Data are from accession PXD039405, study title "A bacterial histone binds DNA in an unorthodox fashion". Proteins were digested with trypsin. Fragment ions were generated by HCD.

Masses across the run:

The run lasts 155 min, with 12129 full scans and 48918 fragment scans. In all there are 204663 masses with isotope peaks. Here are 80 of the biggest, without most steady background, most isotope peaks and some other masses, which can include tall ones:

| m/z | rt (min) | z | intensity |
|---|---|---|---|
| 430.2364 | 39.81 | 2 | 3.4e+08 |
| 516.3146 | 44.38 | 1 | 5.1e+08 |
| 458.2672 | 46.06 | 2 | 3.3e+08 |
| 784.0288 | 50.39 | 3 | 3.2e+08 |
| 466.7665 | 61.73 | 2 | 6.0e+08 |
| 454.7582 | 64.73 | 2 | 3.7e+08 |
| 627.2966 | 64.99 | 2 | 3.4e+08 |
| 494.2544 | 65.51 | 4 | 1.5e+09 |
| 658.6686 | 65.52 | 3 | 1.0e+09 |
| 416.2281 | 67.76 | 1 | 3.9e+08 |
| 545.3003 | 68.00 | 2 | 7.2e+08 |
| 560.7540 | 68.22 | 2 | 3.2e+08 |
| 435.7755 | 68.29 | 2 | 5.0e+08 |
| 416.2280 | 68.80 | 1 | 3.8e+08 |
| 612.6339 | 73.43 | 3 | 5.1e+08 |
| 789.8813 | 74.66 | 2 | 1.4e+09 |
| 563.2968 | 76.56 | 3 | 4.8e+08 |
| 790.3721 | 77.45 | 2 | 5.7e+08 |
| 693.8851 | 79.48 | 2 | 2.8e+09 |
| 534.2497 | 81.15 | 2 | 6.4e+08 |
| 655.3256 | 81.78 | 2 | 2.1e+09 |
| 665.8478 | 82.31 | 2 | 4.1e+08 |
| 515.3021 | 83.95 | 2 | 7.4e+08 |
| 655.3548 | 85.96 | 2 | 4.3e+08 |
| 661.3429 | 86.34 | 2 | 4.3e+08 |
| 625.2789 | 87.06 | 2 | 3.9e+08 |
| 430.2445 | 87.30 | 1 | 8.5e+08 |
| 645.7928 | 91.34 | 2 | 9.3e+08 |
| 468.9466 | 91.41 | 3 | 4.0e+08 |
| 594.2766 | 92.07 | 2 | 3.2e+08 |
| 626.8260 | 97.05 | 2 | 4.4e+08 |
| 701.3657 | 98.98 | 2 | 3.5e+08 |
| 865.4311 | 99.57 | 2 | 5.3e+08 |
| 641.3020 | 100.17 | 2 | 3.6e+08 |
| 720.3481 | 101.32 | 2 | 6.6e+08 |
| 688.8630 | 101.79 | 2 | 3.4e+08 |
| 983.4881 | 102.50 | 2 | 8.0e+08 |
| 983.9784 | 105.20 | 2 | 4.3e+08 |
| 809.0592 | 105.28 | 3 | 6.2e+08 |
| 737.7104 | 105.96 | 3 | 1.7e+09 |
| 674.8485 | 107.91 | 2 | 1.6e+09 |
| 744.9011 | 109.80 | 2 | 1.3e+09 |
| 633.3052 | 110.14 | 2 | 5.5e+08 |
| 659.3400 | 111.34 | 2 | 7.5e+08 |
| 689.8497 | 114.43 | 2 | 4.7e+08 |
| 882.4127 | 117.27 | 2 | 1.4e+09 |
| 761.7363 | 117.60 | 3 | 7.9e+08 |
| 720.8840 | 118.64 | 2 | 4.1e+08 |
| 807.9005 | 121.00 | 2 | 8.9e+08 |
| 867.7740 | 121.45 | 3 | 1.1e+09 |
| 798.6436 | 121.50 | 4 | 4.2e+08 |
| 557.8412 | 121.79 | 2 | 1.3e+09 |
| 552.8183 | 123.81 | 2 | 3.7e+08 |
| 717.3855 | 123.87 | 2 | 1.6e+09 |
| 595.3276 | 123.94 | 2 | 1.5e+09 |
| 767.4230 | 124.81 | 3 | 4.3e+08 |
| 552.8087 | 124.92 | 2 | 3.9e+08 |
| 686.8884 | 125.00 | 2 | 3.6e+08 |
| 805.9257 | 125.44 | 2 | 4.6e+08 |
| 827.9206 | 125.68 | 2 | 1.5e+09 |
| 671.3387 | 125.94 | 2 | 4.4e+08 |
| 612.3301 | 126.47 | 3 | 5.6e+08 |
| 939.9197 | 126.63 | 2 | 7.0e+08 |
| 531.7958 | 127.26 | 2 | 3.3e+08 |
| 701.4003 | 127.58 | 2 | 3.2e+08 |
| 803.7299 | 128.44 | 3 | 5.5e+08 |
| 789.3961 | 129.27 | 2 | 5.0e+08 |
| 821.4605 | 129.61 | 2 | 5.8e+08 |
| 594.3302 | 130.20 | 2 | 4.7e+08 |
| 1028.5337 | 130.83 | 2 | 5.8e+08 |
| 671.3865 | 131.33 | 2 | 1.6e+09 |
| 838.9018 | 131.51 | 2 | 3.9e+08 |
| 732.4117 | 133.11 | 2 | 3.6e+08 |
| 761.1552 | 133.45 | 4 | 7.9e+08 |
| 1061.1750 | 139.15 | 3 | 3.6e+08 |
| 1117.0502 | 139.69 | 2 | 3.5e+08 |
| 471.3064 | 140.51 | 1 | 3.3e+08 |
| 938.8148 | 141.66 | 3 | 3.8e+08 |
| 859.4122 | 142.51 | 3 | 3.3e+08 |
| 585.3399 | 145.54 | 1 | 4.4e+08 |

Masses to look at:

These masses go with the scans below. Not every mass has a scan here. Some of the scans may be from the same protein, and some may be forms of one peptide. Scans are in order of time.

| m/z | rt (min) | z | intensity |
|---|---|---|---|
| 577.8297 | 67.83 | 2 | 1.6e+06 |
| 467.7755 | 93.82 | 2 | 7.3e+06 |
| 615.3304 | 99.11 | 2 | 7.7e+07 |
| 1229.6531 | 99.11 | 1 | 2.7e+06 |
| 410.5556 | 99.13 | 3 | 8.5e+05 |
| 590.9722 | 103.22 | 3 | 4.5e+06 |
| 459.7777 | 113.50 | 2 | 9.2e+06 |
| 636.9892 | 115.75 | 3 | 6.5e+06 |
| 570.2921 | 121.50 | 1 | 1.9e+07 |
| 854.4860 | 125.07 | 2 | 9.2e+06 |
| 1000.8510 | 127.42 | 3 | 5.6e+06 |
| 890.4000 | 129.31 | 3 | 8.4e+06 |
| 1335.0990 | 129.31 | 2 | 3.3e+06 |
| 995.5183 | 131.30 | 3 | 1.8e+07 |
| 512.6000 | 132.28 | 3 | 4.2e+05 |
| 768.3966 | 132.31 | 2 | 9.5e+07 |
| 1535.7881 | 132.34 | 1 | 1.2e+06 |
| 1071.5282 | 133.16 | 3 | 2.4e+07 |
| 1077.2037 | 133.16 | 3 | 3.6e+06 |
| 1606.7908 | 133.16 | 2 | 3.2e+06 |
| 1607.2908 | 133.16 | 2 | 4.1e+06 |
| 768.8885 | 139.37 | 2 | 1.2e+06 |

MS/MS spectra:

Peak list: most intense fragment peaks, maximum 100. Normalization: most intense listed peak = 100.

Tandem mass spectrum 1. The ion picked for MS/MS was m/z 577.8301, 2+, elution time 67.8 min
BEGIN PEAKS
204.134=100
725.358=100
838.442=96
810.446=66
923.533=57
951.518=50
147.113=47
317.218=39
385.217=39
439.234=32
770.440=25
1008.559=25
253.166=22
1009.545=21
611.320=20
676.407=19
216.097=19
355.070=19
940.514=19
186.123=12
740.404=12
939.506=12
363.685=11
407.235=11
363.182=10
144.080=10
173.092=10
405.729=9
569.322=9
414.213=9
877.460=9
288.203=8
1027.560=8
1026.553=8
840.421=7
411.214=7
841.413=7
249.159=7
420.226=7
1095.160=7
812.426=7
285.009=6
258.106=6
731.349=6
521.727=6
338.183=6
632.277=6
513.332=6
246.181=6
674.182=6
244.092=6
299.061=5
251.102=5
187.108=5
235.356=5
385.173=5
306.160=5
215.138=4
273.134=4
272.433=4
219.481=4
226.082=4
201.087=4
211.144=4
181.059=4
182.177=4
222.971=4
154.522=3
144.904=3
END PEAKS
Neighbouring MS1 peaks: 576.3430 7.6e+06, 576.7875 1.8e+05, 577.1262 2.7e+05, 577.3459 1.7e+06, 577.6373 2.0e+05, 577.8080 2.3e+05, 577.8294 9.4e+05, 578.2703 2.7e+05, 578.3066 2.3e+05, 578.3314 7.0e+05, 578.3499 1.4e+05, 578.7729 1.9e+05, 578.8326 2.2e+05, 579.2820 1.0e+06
Peptide call: LRDPENLLGK (0.99)
From: Acyl-coenzyme A dehydrogenase (Bd2174, Q6ML47)
Peak identities: 147.113 y1 | 204.134 y2 | 317.218 y3 | 770.440 y7 | 385.217 b3 | 611.320 b5 | 306.160 b5^2 | 725.358 b6 | 363.182 b6^2 | 838.442 b7 | 951.518 b8 | 186.123 y2-18 | 187.108 y2-17 | 253.166 b2-17 | 411.214 b7-17^2 | 810.446 a7 | 923.533 a8 | 569.322 precursor-17^2 | 216.097 internal EN-28 | 226.082 internal EN-18 | 244.092 internal EN

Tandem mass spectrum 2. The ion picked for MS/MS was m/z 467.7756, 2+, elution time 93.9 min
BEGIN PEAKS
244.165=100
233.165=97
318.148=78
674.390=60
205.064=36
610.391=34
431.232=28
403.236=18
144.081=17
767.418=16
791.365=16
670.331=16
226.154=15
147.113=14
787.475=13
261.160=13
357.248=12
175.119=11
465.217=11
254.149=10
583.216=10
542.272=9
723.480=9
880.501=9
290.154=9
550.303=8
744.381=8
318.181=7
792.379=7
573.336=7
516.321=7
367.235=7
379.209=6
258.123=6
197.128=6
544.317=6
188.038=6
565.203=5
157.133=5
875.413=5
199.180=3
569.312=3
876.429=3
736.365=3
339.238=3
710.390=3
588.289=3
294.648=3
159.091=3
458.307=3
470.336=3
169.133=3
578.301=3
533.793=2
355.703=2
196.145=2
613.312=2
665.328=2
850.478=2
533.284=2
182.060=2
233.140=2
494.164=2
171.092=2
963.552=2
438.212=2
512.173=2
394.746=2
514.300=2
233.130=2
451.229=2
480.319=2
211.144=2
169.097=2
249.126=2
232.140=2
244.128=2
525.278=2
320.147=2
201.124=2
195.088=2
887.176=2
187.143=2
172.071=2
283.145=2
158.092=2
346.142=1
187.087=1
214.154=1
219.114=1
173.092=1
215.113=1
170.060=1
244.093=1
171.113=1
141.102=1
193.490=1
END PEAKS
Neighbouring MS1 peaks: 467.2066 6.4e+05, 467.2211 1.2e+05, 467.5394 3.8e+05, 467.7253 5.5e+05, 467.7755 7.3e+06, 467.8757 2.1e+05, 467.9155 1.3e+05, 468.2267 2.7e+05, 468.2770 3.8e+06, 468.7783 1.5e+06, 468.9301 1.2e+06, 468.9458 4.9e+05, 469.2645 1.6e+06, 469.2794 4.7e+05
Peptide call: FLGM(ox)IIPK (0.99)
From: Acyl-coenzyme A dehydrogenase (Bd2174, Q6ML47)
Peak identities: 147.113 y1 | 244.165 y2 | 357.248 y3 | 470.336 y4 | 674.390 y6 | 787.475 y7 | 261.160 b2 | 318.181 b3 | 465.217 b4 | 578.301 b5 | 226.154 y2-18 | 339.238 y3-18 | 610.391 y6-64 | 723.480 y7-64 | 514.300 b5-64 | 233.165 a2 | 550.303 a5 | 318.148 internal LGM(ox) | 431.232 internal LGM(ox)I

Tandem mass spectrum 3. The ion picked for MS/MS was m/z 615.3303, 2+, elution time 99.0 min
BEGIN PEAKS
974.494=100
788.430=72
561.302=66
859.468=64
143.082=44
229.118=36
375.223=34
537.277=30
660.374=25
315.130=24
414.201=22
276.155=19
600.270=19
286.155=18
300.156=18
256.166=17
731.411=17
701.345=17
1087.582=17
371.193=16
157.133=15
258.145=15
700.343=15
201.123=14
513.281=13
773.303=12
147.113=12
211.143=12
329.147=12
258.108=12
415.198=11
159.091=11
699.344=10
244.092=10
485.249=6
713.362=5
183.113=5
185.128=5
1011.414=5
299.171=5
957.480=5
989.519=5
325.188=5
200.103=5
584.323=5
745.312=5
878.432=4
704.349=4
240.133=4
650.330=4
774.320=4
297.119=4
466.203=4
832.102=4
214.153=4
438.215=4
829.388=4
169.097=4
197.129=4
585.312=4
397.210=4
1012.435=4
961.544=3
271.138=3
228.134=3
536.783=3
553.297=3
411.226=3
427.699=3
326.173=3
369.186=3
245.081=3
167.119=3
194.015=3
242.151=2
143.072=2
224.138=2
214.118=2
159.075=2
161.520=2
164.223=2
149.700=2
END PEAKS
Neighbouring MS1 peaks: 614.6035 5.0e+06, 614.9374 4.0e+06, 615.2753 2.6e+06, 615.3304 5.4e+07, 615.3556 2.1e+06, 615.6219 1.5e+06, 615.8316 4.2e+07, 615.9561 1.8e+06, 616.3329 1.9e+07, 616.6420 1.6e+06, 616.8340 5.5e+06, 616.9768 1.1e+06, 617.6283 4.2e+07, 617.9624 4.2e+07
Peptide call: AALDAGAVWVEK (0.99)
From: Acyl-coenzyme A dehydrogenase (Bd2174, Q6ML47)
Peak identities: 147.113 y1 | 276.155 y2 | 375.223 y3 | 561.302 y4 | 660.374 y5 | 731.411 y6 | 788.430 y7 | 859.468 y8 | 974.494 y9 | 1087.582 y10 | 143.082 b2 | 256.166 b3 | 371.193 b4 | 258.145 y2-18 | 157.133 internal AL-28 | 185.128 internal AL | 200.103 internal AGA | 201.123 internal LD-28 | 228.134 internal GAV | 229.118 internal LD | 244.092 internal DAG | 286.155 internal VW | 299.171 internal AGAV | 300.156 internal ALD | 315.130 internal DAGA | 415.198 internal WVE | 159.091 imm. W

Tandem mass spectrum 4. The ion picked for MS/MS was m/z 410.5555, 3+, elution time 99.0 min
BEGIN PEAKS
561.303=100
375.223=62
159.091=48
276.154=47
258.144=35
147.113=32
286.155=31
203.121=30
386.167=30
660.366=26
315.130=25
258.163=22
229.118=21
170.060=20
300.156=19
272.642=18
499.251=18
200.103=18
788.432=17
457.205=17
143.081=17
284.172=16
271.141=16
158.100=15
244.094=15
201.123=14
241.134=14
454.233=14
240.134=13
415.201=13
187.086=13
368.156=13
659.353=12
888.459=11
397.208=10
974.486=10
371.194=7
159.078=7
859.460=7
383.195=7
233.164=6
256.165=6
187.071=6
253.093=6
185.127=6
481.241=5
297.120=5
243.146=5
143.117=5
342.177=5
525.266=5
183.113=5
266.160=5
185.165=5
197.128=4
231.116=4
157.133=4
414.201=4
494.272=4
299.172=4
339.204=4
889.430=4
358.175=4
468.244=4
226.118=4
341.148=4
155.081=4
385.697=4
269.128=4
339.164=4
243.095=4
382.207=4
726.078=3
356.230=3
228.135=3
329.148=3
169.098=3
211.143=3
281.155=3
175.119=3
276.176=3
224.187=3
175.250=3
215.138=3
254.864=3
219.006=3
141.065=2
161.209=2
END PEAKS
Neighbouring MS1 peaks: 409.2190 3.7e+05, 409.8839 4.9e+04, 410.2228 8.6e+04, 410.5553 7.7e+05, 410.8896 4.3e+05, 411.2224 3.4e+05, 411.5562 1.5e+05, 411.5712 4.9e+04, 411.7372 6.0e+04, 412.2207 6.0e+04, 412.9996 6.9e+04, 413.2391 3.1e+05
The same neutral mass as scan 3, in a different charge state and at about the same time. The peaks in common include that scan's y1, y2, y3, y4, y5, y7, y8 and y9.
Peptide call: AALDAGAVWVEK (0.99)
From: Acyl-coenzyme A dehydrogenase (Bd2174, Q6ML47)
Peak identities: 147.113 y1 | 276.154 y2 | 375.223 y3 | 561.303 y4 | 281.155 y4^2 | 660.366 y5 | 788.432 y7 | 859.460 y8 | 974.486 y9 | 143.081 b2 | 256.165 b3 | 371.194 b4 | 499.251 b6 | 258.144 y2-18 | 272.642 y4-17^2 | 481.241 b6-18 | 157.133 internal AL-28 | 159.078 internal DA-28 | 185.127 internal AL | 187.071 internal DA | 200.103 internal AGA | 201.123 internal LD-28 | 228.135 internal GAV | 229.118 internal LD | 244.094 internal DAG | 286.155 internal VW | 299.172 internal AGAV | 300.156 internal ALD | 315.130 internal DAGA | 159.091 imm. W

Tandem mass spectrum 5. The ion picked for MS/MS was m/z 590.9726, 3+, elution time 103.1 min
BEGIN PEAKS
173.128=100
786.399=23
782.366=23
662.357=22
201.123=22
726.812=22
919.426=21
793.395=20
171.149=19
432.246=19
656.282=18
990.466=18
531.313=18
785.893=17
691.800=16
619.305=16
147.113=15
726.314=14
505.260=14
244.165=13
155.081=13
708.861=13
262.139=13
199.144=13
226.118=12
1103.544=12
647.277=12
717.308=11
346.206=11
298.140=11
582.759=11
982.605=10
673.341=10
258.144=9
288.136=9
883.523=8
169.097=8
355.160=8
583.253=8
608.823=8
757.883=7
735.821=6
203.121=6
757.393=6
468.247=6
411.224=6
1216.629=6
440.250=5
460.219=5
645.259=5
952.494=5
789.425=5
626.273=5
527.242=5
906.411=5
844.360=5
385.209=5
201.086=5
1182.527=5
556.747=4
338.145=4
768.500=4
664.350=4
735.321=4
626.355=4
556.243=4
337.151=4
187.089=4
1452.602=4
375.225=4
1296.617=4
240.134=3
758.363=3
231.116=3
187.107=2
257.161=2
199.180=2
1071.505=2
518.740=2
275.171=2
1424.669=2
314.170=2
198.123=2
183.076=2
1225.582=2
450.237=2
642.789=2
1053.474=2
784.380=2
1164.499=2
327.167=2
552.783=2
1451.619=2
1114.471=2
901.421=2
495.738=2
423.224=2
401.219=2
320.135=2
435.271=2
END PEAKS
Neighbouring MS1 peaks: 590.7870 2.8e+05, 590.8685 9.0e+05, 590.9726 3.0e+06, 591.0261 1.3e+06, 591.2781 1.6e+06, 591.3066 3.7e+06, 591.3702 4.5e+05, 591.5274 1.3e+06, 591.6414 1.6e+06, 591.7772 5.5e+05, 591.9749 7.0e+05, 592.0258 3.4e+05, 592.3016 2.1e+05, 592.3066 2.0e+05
Peptide call: SLGPAELLAHYGTDAQK (0.99)
From: Acyl-coenzyme A dehydrogenase (Bd2174, Q6ML47)
Peak identities: 147.113 y1 | 275.171 y2 | 346.206 y3 | 619.305 y6 | 782.366 y7 | 919.426 y8 | 460.219 y8^2 | 990.466 y9 | 495.738 y9^2 | 1103.544 y10 | 1216.629 y11 | 608.823 y11^2 | 673.341 y12^2 | 708.861 y13^2 | 757.393 y14^2 | 505.260 y14^3 | 785.893 y15^2 | 201.123 b2 | 258.144 b3 | 257.161 y2-18 | 901.421 y8-18 | 240.134 b3-18 | 173.128 a2 | 226.118 internal GPA | 298.140 internal PAE | 314.170 internal AEL | 355.160 internal GPAE | 411.224 internal PAEL | 435.271 internal LLAH | 786.399 y15^2 M+1

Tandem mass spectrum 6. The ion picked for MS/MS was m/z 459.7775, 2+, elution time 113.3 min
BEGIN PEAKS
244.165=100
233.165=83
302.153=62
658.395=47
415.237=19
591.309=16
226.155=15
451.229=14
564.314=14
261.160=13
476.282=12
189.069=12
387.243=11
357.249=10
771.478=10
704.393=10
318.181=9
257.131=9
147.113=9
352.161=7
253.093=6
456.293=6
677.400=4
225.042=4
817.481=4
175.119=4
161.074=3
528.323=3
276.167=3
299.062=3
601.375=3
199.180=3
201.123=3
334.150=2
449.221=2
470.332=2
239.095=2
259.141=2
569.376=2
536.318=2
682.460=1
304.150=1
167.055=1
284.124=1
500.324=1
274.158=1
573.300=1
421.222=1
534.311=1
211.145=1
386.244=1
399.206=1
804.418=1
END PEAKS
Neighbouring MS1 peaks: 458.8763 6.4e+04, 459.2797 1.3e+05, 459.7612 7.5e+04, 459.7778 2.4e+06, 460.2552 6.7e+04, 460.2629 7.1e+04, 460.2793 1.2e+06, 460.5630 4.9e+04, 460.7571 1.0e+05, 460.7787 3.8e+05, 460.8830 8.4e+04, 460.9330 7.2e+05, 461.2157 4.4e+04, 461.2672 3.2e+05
Against scan 2, the neutral mass is about 16.00 Da lighter. The peaks in common include scan 2's b2, b3, y1, y2, y3 and y4. Moved by the same mass: that scan's b4 to 449.221, y6 to 658.395, y7 to 771.478.
Peptide call: FLGMIIPK (0.99)
From: Acyl-coenzyme A dehydrogenase (Bd2174, Q6ML47)
Peak identities: 147.113 y1 | 244.165 y2 | 357.249 y3 | 470.332 y4 | 601.375 y5 | 658.395 y6 | 771.478 y7 | 386.244 y7^2 | 261.160 b2 | 318.181 b3 | 449.221 b4 | 226.155 y2-18 | 233.165 a2 | 161.074 internal GM-28 | 189.069 internal GM | 211.145 internal IP | 302.153 internal LGM | 415.237 internal LGMI

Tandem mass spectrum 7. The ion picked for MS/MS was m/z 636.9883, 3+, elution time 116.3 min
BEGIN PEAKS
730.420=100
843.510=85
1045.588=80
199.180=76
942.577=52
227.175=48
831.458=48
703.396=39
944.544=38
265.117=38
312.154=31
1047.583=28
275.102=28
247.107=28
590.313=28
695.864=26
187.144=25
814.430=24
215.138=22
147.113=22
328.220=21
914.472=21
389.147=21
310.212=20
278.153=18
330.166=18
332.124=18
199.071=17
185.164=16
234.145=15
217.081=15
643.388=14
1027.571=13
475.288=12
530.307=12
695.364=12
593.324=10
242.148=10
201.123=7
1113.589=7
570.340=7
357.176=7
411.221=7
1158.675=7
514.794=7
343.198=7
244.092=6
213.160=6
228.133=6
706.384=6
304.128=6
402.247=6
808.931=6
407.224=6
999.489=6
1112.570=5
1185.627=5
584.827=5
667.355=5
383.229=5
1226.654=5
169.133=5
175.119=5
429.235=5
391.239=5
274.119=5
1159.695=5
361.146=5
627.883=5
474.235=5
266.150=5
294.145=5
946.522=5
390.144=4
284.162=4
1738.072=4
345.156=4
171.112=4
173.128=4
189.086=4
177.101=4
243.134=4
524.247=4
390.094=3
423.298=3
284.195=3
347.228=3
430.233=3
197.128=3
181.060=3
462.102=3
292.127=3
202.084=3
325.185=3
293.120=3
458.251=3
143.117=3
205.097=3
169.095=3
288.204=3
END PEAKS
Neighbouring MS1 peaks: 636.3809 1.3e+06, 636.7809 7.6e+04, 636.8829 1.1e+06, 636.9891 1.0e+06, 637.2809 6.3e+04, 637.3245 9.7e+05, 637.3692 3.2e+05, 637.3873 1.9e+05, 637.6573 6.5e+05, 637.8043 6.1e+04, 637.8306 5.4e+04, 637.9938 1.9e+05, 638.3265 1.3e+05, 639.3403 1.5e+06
Peptide call: EYGGLGFSALAHSEVIMK (0.99)
From: Acyl-coenzyme A dehydrogenase (Bd2174, Q6ML47)
Peak identities: 147.113 y1 | 278.153 y2 | 391.239 y3 | 706.384 y6 | 914.472 y8 | 1027.571 y9 | 1185.627 y11 | 593.324 y11^2 | 695.364 y13^2 | 808.931 y16^2 | 275.102 b2-18 | 332.124 b3-18 | 389.147 b4-18 | 265.117 a2
Apparently also in the isolation window: ESIVISLQNLR, 2+, precursor 636.37. Ions: 175.119 y1 | 217.081 b2 | 288.204 y2 | 330.166 b3 | 402.247 y3 | 429.235 b4 | 530.307 y4 | 643.388 y5 | 730.420 y6 | 843.510 y7 | 942.577 y8

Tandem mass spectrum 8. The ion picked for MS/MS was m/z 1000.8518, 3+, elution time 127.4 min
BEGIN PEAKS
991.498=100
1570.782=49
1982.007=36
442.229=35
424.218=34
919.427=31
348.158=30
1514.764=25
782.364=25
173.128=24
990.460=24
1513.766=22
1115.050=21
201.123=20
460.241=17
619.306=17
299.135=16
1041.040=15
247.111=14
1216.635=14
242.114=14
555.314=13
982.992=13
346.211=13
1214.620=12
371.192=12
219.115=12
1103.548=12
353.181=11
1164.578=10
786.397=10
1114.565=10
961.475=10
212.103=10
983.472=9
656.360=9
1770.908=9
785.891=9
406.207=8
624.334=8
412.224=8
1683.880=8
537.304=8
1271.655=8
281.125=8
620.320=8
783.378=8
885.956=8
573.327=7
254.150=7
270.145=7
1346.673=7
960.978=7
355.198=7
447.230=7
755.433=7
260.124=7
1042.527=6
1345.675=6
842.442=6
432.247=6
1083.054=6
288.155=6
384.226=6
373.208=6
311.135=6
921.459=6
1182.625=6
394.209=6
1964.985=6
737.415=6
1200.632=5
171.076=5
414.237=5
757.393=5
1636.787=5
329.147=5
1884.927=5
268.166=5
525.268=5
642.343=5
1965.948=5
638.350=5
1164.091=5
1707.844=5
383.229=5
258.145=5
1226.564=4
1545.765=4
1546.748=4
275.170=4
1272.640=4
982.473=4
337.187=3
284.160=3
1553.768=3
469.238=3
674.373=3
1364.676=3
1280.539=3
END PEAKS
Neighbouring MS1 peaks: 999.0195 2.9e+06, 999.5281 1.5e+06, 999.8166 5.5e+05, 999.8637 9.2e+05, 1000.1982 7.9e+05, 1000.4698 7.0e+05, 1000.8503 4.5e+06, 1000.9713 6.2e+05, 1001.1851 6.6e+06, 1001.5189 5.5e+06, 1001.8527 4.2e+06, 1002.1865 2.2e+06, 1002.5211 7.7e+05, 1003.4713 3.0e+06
Relative to scan 5, this peptide measures about 1229.64 Da heavier. Shared peaks include that scan's y6, y7, y8, y9, y10, y11, y14^2 and y15^2.
Peptide call: SLSTAITVM(ox)VPNSLGPAELLAHYGTDAQK (0.99)
From: Acyl-coenzyme A dehydrogenase (Bd2174, Q6ML47)
Peak identities: 275.170 y2 | 346.211 y3 | 619.306 y6 | 782.364 y7 | 919.427 y8 | 990.460 y9 | 1103.548 y10 | 1216.635 y11 | 1345.675 y12 | 1513.766 y14 | 757.393 y14^2 | 1570.782 y15 | 785.891 y15^2 | 1683.880 y16 | 842.442 y16^2 | 1770.908 y17 | 885.956 y17^2 | 1884.927 y18 | 1982.007 y19 | 991.498 y19^2 | 1041.040 y20^2 | 1114.565 y21^2 | 1164.091 y22^2 | 1214.620 y23^2 | 201.123 b2 | 288.155 b3 | 460.241 b5 | 573.327 b6 | 674.373 b7 | 258.145 y2-17 | 1553.768 y15-17 | 1964.985 y19-17 | 982.992 y19-17^2 | 270.145 b3-18 | 371.192 b4-18 | 442.229 b5-18 | 555.314 b6-18 | 656.360 b7-18 | 755.433 b8-18 | 1182.625 b23-18^2 | 173.128 a2 | 432.247 a5 | 212.103 internal PN | 219.115 internal VM(ox)-28 | 242.114 internal STA-18 | 247.111 internal VM(ox) | 260.124 internal STA | 268.166 internal LGP | 281.125 internal PNS-18 | 299.135 internal PNS | 348.158 internal TVM(ox) | 355.198 internal SLGP | 373.208 internal LSTA | 447.230 internal TVM(ox)V | 469.238 internal PNSLG | 786.397 y15^2 M+1 | 1346.673 y12 M+1 | 1514.764 y14 M+1

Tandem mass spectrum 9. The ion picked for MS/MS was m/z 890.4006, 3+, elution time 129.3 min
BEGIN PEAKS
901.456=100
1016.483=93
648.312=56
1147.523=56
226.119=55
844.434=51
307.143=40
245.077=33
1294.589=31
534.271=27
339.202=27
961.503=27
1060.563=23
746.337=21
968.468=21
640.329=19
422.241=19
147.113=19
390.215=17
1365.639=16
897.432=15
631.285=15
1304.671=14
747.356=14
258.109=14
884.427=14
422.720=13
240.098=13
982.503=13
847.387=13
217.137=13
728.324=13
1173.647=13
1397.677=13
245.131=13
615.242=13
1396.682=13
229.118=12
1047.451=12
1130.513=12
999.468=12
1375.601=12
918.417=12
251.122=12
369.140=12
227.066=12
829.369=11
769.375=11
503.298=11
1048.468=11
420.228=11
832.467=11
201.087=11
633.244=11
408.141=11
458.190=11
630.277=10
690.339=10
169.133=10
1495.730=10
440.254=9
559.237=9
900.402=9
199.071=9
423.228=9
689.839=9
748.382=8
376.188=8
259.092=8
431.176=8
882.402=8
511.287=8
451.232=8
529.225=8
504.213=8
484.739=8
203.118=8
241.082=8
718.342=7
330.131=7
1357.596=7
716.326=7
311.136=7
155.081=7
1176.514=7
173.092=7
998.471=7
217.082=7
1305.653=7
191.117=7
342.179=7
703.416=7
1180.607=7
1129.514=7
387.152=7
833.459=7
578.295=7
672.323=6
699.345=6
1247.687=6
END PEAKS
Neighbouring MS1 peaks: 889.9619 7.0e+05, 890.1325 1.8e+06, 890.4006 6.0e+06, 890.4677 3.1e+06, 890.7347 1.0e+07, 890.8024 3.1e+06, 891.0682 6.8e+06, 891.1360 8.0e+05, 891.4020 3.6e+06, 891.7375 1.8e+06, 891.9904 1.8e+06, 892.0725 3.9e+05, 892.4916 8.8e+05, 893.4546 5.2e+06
Peptide call: EDYPQLTAEEQAFMDGPVNNLC(cam)K (0.99)
From: Acyl-coenzyme A dehydrogenase (Bd2174, Q6ML47)
Peak identities: 147.113 y1 | 307.143 y2 | 420.228 y3 | 534.271 y4 | 648.312 y5 | 844.434 y7 | 422.720 y7^2 | 901.456 y8 | 451.232 y8^2 | 1016.483 y9 | 1147.523 y10 | 1294.589 y11 | 1365.639 y12 | 747.356 y13^2 | 245.077 b2 | 408.141 b3 | 633.244 b5 | 746.337 b6 | 847.387 b7 | 918.417 b8 | 1047.451 b9 | 1176.514 b10 | 1375.601 b12 | 631.285 y5-17 | 884.427 y8-17 | 998.471 y9-18 | 999.468 y9-17 | 1129.514 y10-18 | 227.066 b2-18 | 615.242 b5-18 | 728.324 b6-18 | 829.369 b7-18 | 900.402 b8-18 | 1357.596 b12-18 | 217.082 a2 | 718.342 a6 | 155.081 internal GP | 173.092 internal TA | 201.087 internal AE | 226.119 internal PQ | 240.098 internal EQ-18 | 241.082 internal EE-18 | 258.109 internal EQ | 259.092 internal EE | 330.131 internal AEE | 339.202 internal PQL | 342.179 internal NNL | 369.140 internal EEQ-18 | 387.152 internal EEQ | 431.176 internal TAEE | 440.254 internal PQLT | 458.190 internal AEEQ | 511.287 internal PQLTA | 640.329 internal PQLTAE

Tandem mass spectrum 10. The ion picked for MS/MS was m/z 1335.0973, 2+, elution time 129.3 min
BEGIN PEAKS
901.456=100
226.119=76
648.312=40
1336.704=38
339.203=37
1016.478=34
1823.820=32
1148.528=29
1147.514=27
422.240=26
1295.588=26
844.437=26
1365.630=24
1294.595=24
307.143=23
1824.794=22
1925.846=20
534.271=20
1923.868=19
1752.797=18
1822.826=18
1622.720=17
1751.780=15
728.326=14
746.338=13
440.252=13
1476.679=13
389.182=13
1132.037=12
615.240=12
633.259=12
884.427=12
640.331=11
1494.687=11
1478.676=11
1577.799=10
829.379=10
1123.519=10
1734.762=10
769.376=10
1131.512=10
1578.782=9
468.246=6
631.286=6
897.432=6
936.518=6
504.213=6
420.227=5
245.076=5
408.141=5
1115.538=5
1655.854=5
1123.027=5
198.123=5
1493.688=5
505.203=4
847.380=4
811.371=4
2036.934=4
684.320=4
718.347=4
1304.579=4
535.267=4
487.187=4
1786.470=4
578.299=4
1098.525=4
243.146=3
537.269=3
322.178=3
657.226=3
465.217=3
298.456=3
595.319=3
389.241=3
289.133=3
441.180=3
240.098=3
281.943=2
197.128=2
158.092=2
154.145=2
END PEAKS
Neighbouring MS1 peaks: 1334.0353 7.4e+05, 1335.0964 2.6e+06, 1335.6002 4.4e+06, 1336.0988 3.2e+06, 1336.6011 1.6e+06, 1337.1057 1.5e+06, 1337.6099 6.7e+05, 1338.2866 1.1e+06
Same neutral mass as scan 9, in a different charge state and at about the same time. Recurring here: scan 9's y4, y5, y7, y8, y9, y10, y11 and y12.
Peptide call: EDYPQLTAEEQAFMDGPVNNLC(cam)K (0.99)
From: Acyl-coenzyme A dehydrogenase (Bd2174, Q6ML47)
Peak identities: 307.143 y2 | 420.227 y3 | 534.271 y4 | 648.312 y5 | 844.437 y7 | 901.456 y8 | 1016.478 y9 | 1147.514 y10 | 1294.595 y11 | 1365.630 y12 | 1493.688 y13 | 1622.720 y14 | 1751.780 y15 | 1822.826 y16 | 1923.868 y17 | 2036.934 y18 | 1131.512 y20^2 | 245.076 b2 | 408.141 b3 | 505.203 b4 | 633.259 b5 | 746.338 b6 | 847.380 b7 | 1304.579 b11 | 289.133 y2-18 | 631.286 y5-17 | 884.427 y8-17 | 1476.679 y13-17 | 1734.762 y15-17 | 1123.027 y20-17^2 | 487.187 b4-18 | 615.240 b5-18 | 728.326 b6-18 | 829.379 b7-18 | 197.128 internal PV | 198.123 internal PQ-28 | 226.119 internal PQ | 339.203 internal PQL | 389.182 internal YPQ | 440.252 internal PQLT | 640.331 internal PQLTAE | 1123.519 y20-17^2 M+1 | 1295.588 y11 M+1 | 1752.797 y15 M+1 | 1823.820 y16 M+1

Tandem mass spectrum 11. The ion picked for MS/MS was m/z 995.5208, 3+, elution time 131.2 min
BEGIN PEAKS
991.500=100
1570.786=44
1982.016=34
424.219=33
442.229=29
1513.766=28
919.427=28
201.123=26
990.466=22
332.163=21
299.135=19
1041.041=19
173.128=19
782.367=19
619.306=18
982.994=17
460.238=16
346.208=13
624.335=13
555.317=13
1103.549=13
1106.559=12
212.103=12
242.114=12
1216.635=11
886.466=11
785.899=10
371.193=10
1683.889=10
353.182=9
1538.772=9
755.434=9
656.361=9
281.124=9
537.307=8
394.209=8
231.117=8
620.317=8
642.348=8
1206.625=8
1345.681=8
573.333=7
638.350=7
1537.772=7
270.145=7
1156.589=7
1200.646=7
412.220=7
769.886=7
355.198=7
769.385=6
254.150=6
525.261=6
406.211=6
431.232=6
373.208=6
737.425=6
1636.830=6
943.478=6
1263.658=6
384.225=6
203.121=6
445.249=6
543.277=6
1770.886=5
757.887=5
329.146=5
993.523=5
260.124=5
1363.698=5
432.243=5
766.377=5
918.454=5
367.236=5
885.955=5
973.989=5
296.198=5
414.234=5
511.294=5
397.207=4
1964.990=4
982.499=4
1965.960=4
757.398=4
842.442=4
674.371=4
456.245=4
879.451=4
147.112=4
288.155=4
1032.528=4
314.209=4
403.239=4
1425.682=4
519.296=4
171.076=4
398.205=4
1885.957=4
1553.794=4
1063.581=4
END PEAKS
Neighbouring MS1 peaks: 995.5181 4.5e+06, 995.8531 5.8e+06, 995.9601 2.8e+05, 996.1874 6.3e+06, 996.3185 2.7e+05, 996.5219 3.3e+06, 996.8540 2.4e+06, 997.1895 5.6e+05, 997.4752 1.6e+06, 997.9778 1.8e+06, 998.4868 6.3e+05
Compared with scan 8, this peptide measures about 15.99 Da lighter. The peaks in common include that scan's y15^2, y16, y16^2, y17, y17^2, y19, y19^2 and y20^2. Shifted by that mass, divided by the ion's charge: that scan's y21^2 to 1106.559, y23^2 to 1206.625.
Peptide call: SLSTAITVMVPNSLGPAELLAHYGTDAQK (0.99)
From: Acyl-coenzyme A dehydrogenase (Bd2174, Q6ML47)
Peak identities: 147.112 y1 | 346.208 y3 | 231.117 y4^2 | 619.306 y6 | 782.367 y7 | 919.427 y8 | 990.466 y9 | 1103.549 y10 | 1216.635 y11 | 1345.681 y12 | 1513.766 y14 | 757.398 y14^2 | 1570.786 y15 | 785.899 y15^2 | 1683.889 y16 | 842.442 y16^2 | 1770.886 y17 | 885.955 y17^2 | 1982.016 y19 | 991.500 y19^2 | 1041.041 y20^2 | 1106.559 y21^2 | 1206.625 y23^2 | 201.123 b2 | 288.155 b3 | 460.238 b5 | 573.333 b6 | 674.371 b7 | 543.277 y10-18^2 | 1964.990 y19-17 | 982.499 y19-18^2 | 982.994 y19-17^2 | 1032.528 y20-17^2 | 270.145 b3-18 | 371.193 b4-18 | 442.229 b5-18 | 555.317 b6-18 | 656.361 b7-18 | 755.434 b8-18 | 886.466 b9-18 | 173.128 a2 | 432.243 a5 | 212.103 internal PN | 242.114 internal STA-18 | 260.124 internal STA | 281.124 internal PNS-18 | 296.198 internal ITV-18 | 299.135 internal PNS | 314.209 internal ITV | 332.163 internal TVM | 355.198 internal SLGP | 373.208 internal LSTA | 398.205 internal VPNS | 412.220 internal PNSL | 431.232 internal TVMV | 445.249 internal ITVM

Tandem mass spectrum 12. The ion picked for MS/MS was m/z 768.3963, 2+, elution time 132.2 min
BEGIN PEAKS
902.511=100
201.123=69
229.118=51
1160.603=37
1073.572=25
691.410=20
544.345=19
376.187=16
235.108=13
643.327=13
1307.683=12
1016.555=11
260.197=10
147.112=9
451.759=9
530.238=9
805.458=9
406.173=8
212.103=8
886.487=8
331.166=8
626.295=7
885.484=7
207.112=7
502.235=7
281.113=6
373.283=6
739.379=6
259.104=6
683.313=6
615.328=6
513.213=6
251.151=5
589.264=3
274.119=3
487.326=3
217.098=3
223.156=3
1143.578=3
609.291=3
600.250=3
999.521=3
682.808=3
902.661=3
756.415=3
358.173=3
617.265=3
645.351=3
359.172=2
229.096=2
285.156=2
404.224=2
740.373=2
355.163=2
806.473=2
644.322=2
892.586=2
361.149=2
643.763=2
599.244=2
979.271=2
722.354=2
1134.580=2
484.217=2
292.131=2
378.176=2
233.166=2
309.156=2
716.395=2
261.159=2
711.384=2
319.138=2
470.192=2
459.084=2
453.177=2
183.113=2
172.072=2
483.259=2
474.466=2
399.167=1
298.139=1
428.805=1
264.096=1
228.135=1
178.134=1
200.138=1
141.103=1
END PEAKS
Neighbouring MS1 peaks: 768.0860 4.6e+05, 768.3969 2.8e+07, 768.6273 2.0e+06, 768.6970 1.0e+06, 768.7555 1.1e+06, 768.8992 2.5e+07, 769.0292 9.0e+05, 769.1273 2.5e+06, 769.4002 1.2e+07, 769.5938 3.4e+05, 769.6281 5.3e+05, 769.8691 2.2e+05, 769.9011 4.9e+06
Peptide call: DLFSGNPNFGNLLK (0.99)
From: Acyl-coenzyme A dehydrogenase (Bd2174, Q6ML47)
Peak identities: 147.112 y1 | 260.197 y2 | 373.283 y3 | 487.326 y4 | 544.345 y5 | 691.410 y6 | 805.458 y7 | 902.511 y8 | 451.759 y8^2 | 1016.555 y9 | 1073.572 y10 | 1160.603 y11 | 1307.683 y12 | 229.118 b2 | 376.187 b3 | 885.484 y8-17 | 999.521 y9-17 | 1143.578 y11-17 | 358.173 b3-18 | 502.235 b5-18 | 617.265 b6-17 | 201.123 a2 | 172.072 internal GN | 200.138 internal NL-28 | 207.112 internal FS-28 | 212.103 internal NP | 217.098 internal FS-18 | 228.135 internal NL | 233.166 internal LF-28 | 235.108 internal FS | 259.104 internal SGN | 261.159 internal LF | 274.119 internal FSG-18 | 285.156 internal GNL | 292.131 internal FSG | 319.138 internal NFG | 359.172 internal PNF | 406.173 internal FSGN | 530.238 internal PNFGN | 886.487 y8-17 M+1

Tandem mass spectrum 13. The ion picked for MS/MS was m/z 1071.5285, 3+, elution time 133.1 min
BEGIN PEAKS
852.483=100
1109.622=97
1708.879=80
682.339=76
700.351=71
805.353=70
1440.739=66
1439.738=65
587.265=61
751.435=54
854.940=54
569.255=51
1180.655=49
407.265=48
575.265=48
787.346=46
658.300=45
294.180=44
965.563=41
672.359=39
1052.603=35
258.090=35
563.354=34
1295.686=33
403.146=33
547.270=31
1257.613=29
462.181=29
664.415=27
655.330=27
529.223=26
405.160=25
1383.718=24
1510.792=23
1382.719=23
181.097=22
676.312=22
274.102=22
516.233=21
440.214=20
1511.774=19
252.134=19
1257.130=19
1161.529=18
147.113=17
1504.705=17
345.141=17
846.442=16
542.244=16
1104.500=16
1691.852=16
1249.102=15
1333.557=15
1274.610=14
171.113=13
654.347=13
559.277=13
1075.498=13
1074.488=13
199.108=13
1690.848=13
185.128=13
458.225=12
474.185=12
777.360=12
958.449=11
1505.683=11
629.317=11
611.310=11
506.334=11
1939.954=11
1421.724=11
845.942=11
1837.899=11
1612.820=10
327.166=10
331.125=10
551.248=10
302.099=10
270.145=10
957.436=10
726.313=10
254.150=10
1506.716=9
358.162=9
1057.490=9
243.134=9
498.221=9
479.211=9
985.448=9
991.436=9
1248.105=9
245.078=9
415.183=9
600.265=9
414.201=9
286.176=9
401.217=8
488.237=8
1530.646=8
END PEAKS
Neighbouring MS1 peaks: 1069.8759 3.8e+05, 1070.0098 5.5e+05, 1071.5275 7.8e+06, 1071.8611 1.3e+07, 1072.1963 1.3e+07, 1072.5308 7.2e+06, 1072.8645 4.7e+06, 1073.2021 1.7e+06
Peptide call: LATGDEIPC(cam)FGLTEPTAGSDAGSITSTGVLFK (0.99)
From: Acyl-coenzyme A dehydrogenase (Bd2174, Q6ML47)
Peak identities: 147.113 y1 | 294.180 y2 | 407.265 y3 | 506.334 y4 | 563.354 y5 | 751.435 y7 | 852.483 y8 | 965.563 y9 | 1052.603 y10 | 1109.622 y11 | 1180.655 y12 | 1295.686 y13 | 1382.719 y14 | 1439.738 y15 | 1510.792 y16 | 1708.879 y18 | 854.940 y18^2 | 1837.899 y19 | 1257.130 y25^2 | 185.128 b2 | 286.176 b3 | 458.225 b5 | 587.265 b6 | 700.351 b7 | 957.436 b9 | 1104.500 b10 | 1161.529 b11 | 1274.610 b12 | 1504.705 b14 | 1421.724 y15-18 | 1690.848 y18-18 | 1691.852 y18-17 | 845.942 y18-18^2 | 1248.105 y25-18^2 | 440.214 b5-18 | 569.255 b6-18 | 682.339 b7-18 | 559.277 a6 | 672.359 a7 | 171.113 internal GL | 181.097 internal PT-18 | 199.108 internal PT | 243.134 internal EI | 245.078 internal DE | 252.134 internal PTA-18 | 258.090 internal PC(cam) | 270.145 internal PTA | 274.102 internal TGD | 302.099 internal GDE | 327.166 internal PTAG | 331.125 internal AGSD | 345.141 internal ATGD | 358.162 internal DEI | 403.146 internal TGDE | 405.160 internal PC(cam)F | 414.201 internal PTAGS | 415.183 internal GDEI | 462.181 internal PC(cam)FG | 529.223 internal PTAGSD | 575.265 internal PC(cam)FGL | 676.312 internal PC(cam)FGLT | 846.442 y18-18^2 M+1 | 1383.718 y14 M+1 | 1440.739 y15 M+1

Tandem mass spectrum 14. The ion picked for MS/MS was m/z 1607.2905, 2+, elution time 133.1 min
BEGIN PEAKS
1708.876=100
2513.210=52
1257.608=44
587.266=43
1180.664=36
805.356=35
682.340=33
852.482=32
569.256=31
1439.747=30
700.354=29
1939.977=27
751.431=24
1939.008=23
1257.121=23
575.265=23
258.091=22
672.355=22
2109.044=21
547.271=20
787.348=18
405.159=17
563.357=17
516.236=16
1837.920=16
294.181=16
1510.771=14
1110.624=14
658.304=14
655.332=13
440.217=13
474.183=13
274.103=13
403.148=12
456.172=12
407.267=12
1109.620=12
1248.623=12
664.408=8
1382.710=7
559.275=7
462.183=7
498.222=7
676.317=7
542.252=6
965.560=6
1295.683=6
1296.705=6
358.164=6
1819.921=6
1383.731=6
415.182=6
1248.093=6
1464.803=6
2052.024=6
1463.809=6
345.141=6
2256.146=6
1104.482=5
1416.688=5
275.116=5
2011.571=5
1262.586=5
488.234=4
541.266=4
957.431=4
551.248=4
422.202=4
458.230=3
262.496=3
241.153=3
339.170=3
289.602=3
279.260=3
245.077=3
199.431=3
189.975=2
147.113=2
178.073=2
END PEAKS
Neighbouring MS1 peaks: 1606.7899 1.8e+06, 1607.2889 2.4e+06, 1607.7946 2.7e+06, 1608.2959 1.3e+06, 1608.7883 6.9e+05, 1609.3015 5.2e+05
Peptide call: LATGDEIPC(cam)FGLTEPTAGSDAGSITSTGVLFK isolated at M+1 (0.99)
From: Acyl-coenzyme A dehydrogenase (Bd2174, Q6ML47)
Peak identities: 147.113 y1 | 294.181 y2 | 407.267 y3 | 563.357 y5 | 664.408 y6 | 751.431 y7 | 852.482 y8 | 965.560 y9 | 1109.620 y11 | 1180.664 y12 | 1295.683 y13 | 1382.710 y14 | 1439.747 y15 | 1510.771 y16 | 1708.876 y18 | 1837.920 y19 | 2052.024 y21 | 2109.044 y22 | 2256.146 y23 | 2513.210 y25 | 1257.121 y25^2 | 458.230 b5 | 587.266 b6 | 700.354 b7 | 957.431 b9 | 1104.482 b10 | 1819.921 y19-18 | 1248.093 y25-18^2 | 1248.623 y25-17^2 | 440.217 b5-18 | 569.256 b6-18 | 682.340 b7-18 | 559.275 a6 | 672.355 a7 | 245.077 internal DE | 258.091 internal PC(cam) | 274.103 internal TGD | 345.141 internal ATGD | 403.148 internal TGDE | 405.159 internal PC(cam)F | 415.182 internal GDEI | 462.183 internal PC(cam)FG | 575.265 internal PC(cam)FGL | 676.317 internal PC(cam)FGLT | 1110.624 y11 M+1

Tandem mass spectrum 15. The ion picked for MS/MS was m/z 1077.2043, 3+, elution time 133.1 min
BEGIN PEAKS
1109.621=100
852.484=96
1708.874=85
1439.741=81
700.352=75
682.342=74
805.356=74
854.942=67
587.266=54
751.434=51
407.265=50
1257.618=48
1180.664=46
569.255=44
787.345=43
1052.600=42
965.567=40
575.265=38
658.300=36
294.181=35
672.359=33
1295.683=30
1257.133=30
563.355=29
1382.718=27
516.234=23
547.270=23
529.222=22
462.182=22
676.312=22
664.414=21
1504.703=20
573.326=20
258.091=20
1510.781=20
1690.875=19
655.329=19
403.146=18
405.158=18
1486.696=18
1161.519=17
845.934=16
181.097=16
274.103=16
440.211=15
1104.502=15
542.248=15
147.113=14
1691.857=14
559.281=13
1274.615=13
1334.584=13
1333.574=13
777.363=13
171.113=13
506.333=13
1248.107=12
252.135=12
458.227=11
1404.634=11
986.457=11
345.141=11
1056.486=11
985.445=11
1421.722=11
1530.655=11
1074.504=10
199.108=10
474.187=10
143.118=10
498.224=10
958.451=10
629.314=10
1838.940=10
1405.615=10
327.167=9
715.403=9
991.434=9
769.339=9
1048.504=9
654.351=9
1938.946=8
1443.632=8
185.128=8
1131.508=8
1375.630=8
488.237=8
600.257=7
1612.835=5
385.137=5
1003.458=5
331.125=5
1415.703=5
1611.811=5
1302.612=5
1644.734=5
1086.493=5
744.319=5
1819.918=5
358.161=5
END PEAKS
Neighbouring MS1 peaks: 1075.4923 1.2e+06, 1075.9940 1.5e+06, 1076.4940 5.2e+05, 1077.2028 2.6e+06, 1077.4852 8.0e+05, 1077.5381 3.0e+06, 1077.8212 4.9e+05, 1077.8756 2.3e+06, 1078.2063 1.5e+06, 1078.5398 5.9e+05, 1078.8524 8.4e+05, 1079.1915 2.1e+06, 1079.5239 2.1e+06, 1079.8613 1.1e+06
Peptide call: LATGEEIPC(cam)FGLTEPTAGSDAGSITSTGVLFK isolated at M+3 (0.99)
From: a variant or close relative of Acyl-coenzyme A dehydrogenase (Bd2174, Q6ML47)
Peak identities: 147.113 y1 | 294.181 y2 | 407.265 y3 | 506.333 y4 | 563.355 y5 | 751.434 y7 | 852.484 y8 | 965.567 y9 | 1052.600 y10 | 1109.621 y11 | 1180.664 y12 | 1295.683 y13 | 1382.718 y14 | 1439.741 y15 | 1510.781 y16 | 1611.811 y17 | 1708.874 y18 | 854.942 y18^2 | 185.128 b2 | 1421.722 y15-18 | 1690.875 y18-18 | 1691.857 y18-17 | 845.934 y18-18^2 | 1819.918 y19-18 | 1248.107 y25-18^2 | 143.118 internal GL-28 | 171.113 internal GL | 181.097 internal PT-18 | 199.108 internal PT | 258.091 internal PC(cam) | 274.103 internal SDA | 327.167 internal PTAG | 331.125 internal AGSD | 405.158 internal PC(cam)F | 462.182 internal PC(cam)FG | 529.222 internal PTAGSD | 575.265 internal PC(cam)FGL | 676.312 internal PC(cam)FGLT

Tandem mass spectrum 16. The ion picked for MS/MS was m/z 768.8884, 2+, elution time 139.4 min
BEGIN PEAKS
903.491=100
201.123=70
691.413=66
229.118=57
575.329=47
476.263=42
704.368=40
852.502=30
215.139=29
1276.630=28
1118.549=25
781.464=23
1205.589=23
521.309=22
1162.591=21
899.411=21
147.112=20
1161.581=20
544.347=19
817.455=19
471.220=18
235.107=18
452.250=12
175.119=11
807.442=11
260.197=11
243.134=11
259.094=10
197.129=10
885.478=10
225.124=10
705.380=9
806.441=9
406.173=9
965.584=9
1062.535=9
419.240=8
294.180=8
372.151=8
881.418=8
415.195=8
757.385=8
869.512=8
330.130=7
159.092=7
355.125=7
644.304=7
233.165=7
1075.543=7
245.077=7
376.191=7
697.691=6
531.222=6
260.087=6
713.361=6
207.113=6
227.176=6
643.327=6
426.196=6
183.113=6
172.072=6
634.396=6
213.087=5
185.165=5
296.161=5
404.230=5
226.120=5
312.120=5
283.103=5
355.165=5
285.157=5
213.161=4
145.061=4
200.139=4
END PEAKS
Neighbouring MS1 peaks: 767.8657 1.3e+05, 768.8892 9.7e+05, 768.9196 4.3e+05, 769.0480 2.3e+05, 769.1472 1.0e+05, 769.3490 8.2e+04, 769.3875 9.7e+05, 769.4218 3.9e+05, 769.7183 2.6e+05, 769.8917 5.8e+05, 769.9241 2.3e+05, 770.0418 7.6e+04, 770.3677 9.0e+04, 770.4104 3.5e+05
Against scan 12, the neutral mass is about 0.98 Da heavier. Shared peaks include that scan's b2, b3, y1, y2, y5 and y6. Shifted by that mass, divided by the ion's charge: that scan's y7 to 806.441, y8 to 903.491, y8^2 to 452.250, y11 to 1161.581.
Peptide call: DLFSGNPN(deam)FGNLLK (0.99)
From: Acyl-coenzyme A dehydrogenase (Bd2174, Q6ML47)
Peak identities: 147.112 y1 | 260.197 y2 | 544.347 y5 | 691.413 y6 | 806.441 y7 | 903.491 y8 | 452.250 y8^2 | 1161.581 y11 | 229.118 b2 | 376.191 b3 | 201.123 a2 | 285.157 internal GNL | 406.173 internal FSGN | 531.222 internal PN(deam)FGN | 644.304 internal PN(deam)FGNL | 1162.591 y11 M+1

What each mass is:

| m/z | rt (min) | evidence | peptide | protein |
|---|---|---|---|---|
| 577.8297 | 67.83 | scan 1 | LRDPENLLGK | Acyl-coenzyme A dehydrogenase (Q6ML47) |
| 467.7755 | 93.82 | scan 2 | FLGM(ox)IIPK | Acyl-coenzyme A dehydrogenase (Q6ML47) |
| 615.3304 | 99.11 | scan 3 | AALDAGAVWVEK | Acyl-coenzyme A dehydrogenase (Q6ML47) |
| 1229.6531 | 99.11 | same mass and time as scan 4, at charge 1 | AALDAGAVWVEK | Acyl-coenzyme A dehydrogenase (Q6ML47) |
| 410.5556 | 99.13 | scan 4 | AALDAGAVWVEK | Acyl-coenzyme A dehydrogenase (Q6ML47) |
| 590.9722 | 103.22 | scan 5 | SLGPAELLAHYGTDAQK | Acyl-coenzyme A dehydrogenase (Q6ML47) |
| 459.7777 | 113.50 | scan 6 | FLGMIIPK | Acyl-coenzyme A dehydrogenase (Q6ML47) |
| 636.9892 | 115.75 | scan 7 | EYGGLGFSALAHSEVIMK | Acyl-coenzyme A dehydrogenase (Q6ML47) |
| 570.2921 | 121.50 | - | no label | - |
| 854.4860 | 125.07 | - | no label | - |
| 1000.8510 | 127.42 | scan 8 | SLSTAITVM(ox)VPNSLGPAELLAHYGTDAQK | Acyl-coenzyme A dehydrogenase (Q6ML47) |
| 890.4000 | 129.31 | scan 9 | EDYPQLTAEEQAFMDGPVNNLC(cam)K | Acyl-coenzyme A dehydrogenase (Q6ML47) |
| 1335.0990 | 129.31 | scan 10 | EDYPQLTAEEQAFMDGPVNNLC(cam)K | Acyl-coenzyme A dehydrogenase (Q6ML47) |
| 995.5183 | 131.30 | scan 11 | SLSTAITVMVPNSLGPAELLAHYGTDAQK | Acyl-coenzyme A dehydrogenase (Q6ML47) |
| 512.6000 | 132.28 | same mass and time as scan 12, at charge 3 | DLFSGNPNFGNLLK | Acyl-coenzyme A dehydrogenase (Q6ML47) |
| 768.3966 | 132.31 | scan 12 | DLFSGNPNFGNLLK | Acyl-coenzyme A dehydrogenase (Q6ML47) |
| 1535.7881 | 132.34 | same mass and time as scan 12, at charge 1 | DLFSGNPNFGNLLK | Acyl-coenzyme A dehydrogenase (Q6ML47) |
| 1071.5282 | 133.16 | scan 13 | LATGDEIPC(cam)FGLTEPTAGSDAGSITSTGVLFK | Acyl-coenzyme A dehydrogenase (Q6ML47) |
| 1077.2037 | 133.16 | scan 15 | LATGEEIPC(cam)FGLTEPTAGSDAGSITSTGVLFK isolated at M+3 | a variant or close relative of Acyl-coenzyme A dehydrogenase (Q6ML47) |
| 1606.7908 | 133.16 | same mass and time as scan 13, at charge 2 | LATGDEIPC(cam)FGLTEPTAGSDAGSITSTGVLFK | Acyl-coenzyme A dehydrogenase (Q6ML47) |
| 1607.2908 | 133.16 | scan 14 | LATGDEIPC(cam)FGLTEPTAGSDAGSITSTGVLFK isolated at M+1 | Acyl-coenzyme A dehydrogenase (Q6ML47) |
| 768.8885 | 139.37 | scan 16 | DLFSGNPN(deam)FGNLLK | Acyl-coenzyme A dehydrogenase (Q6ML47) |

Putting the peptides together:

- Scans 1, 2, 3, 4, 5, 6, 7, 8, 9, 10, 11, 12, 13, 14, 15 and 16: 10 peptides of Acyl-coenzyme A dehydrogenase (Bd2174, Q6ML47) or of its close relatives.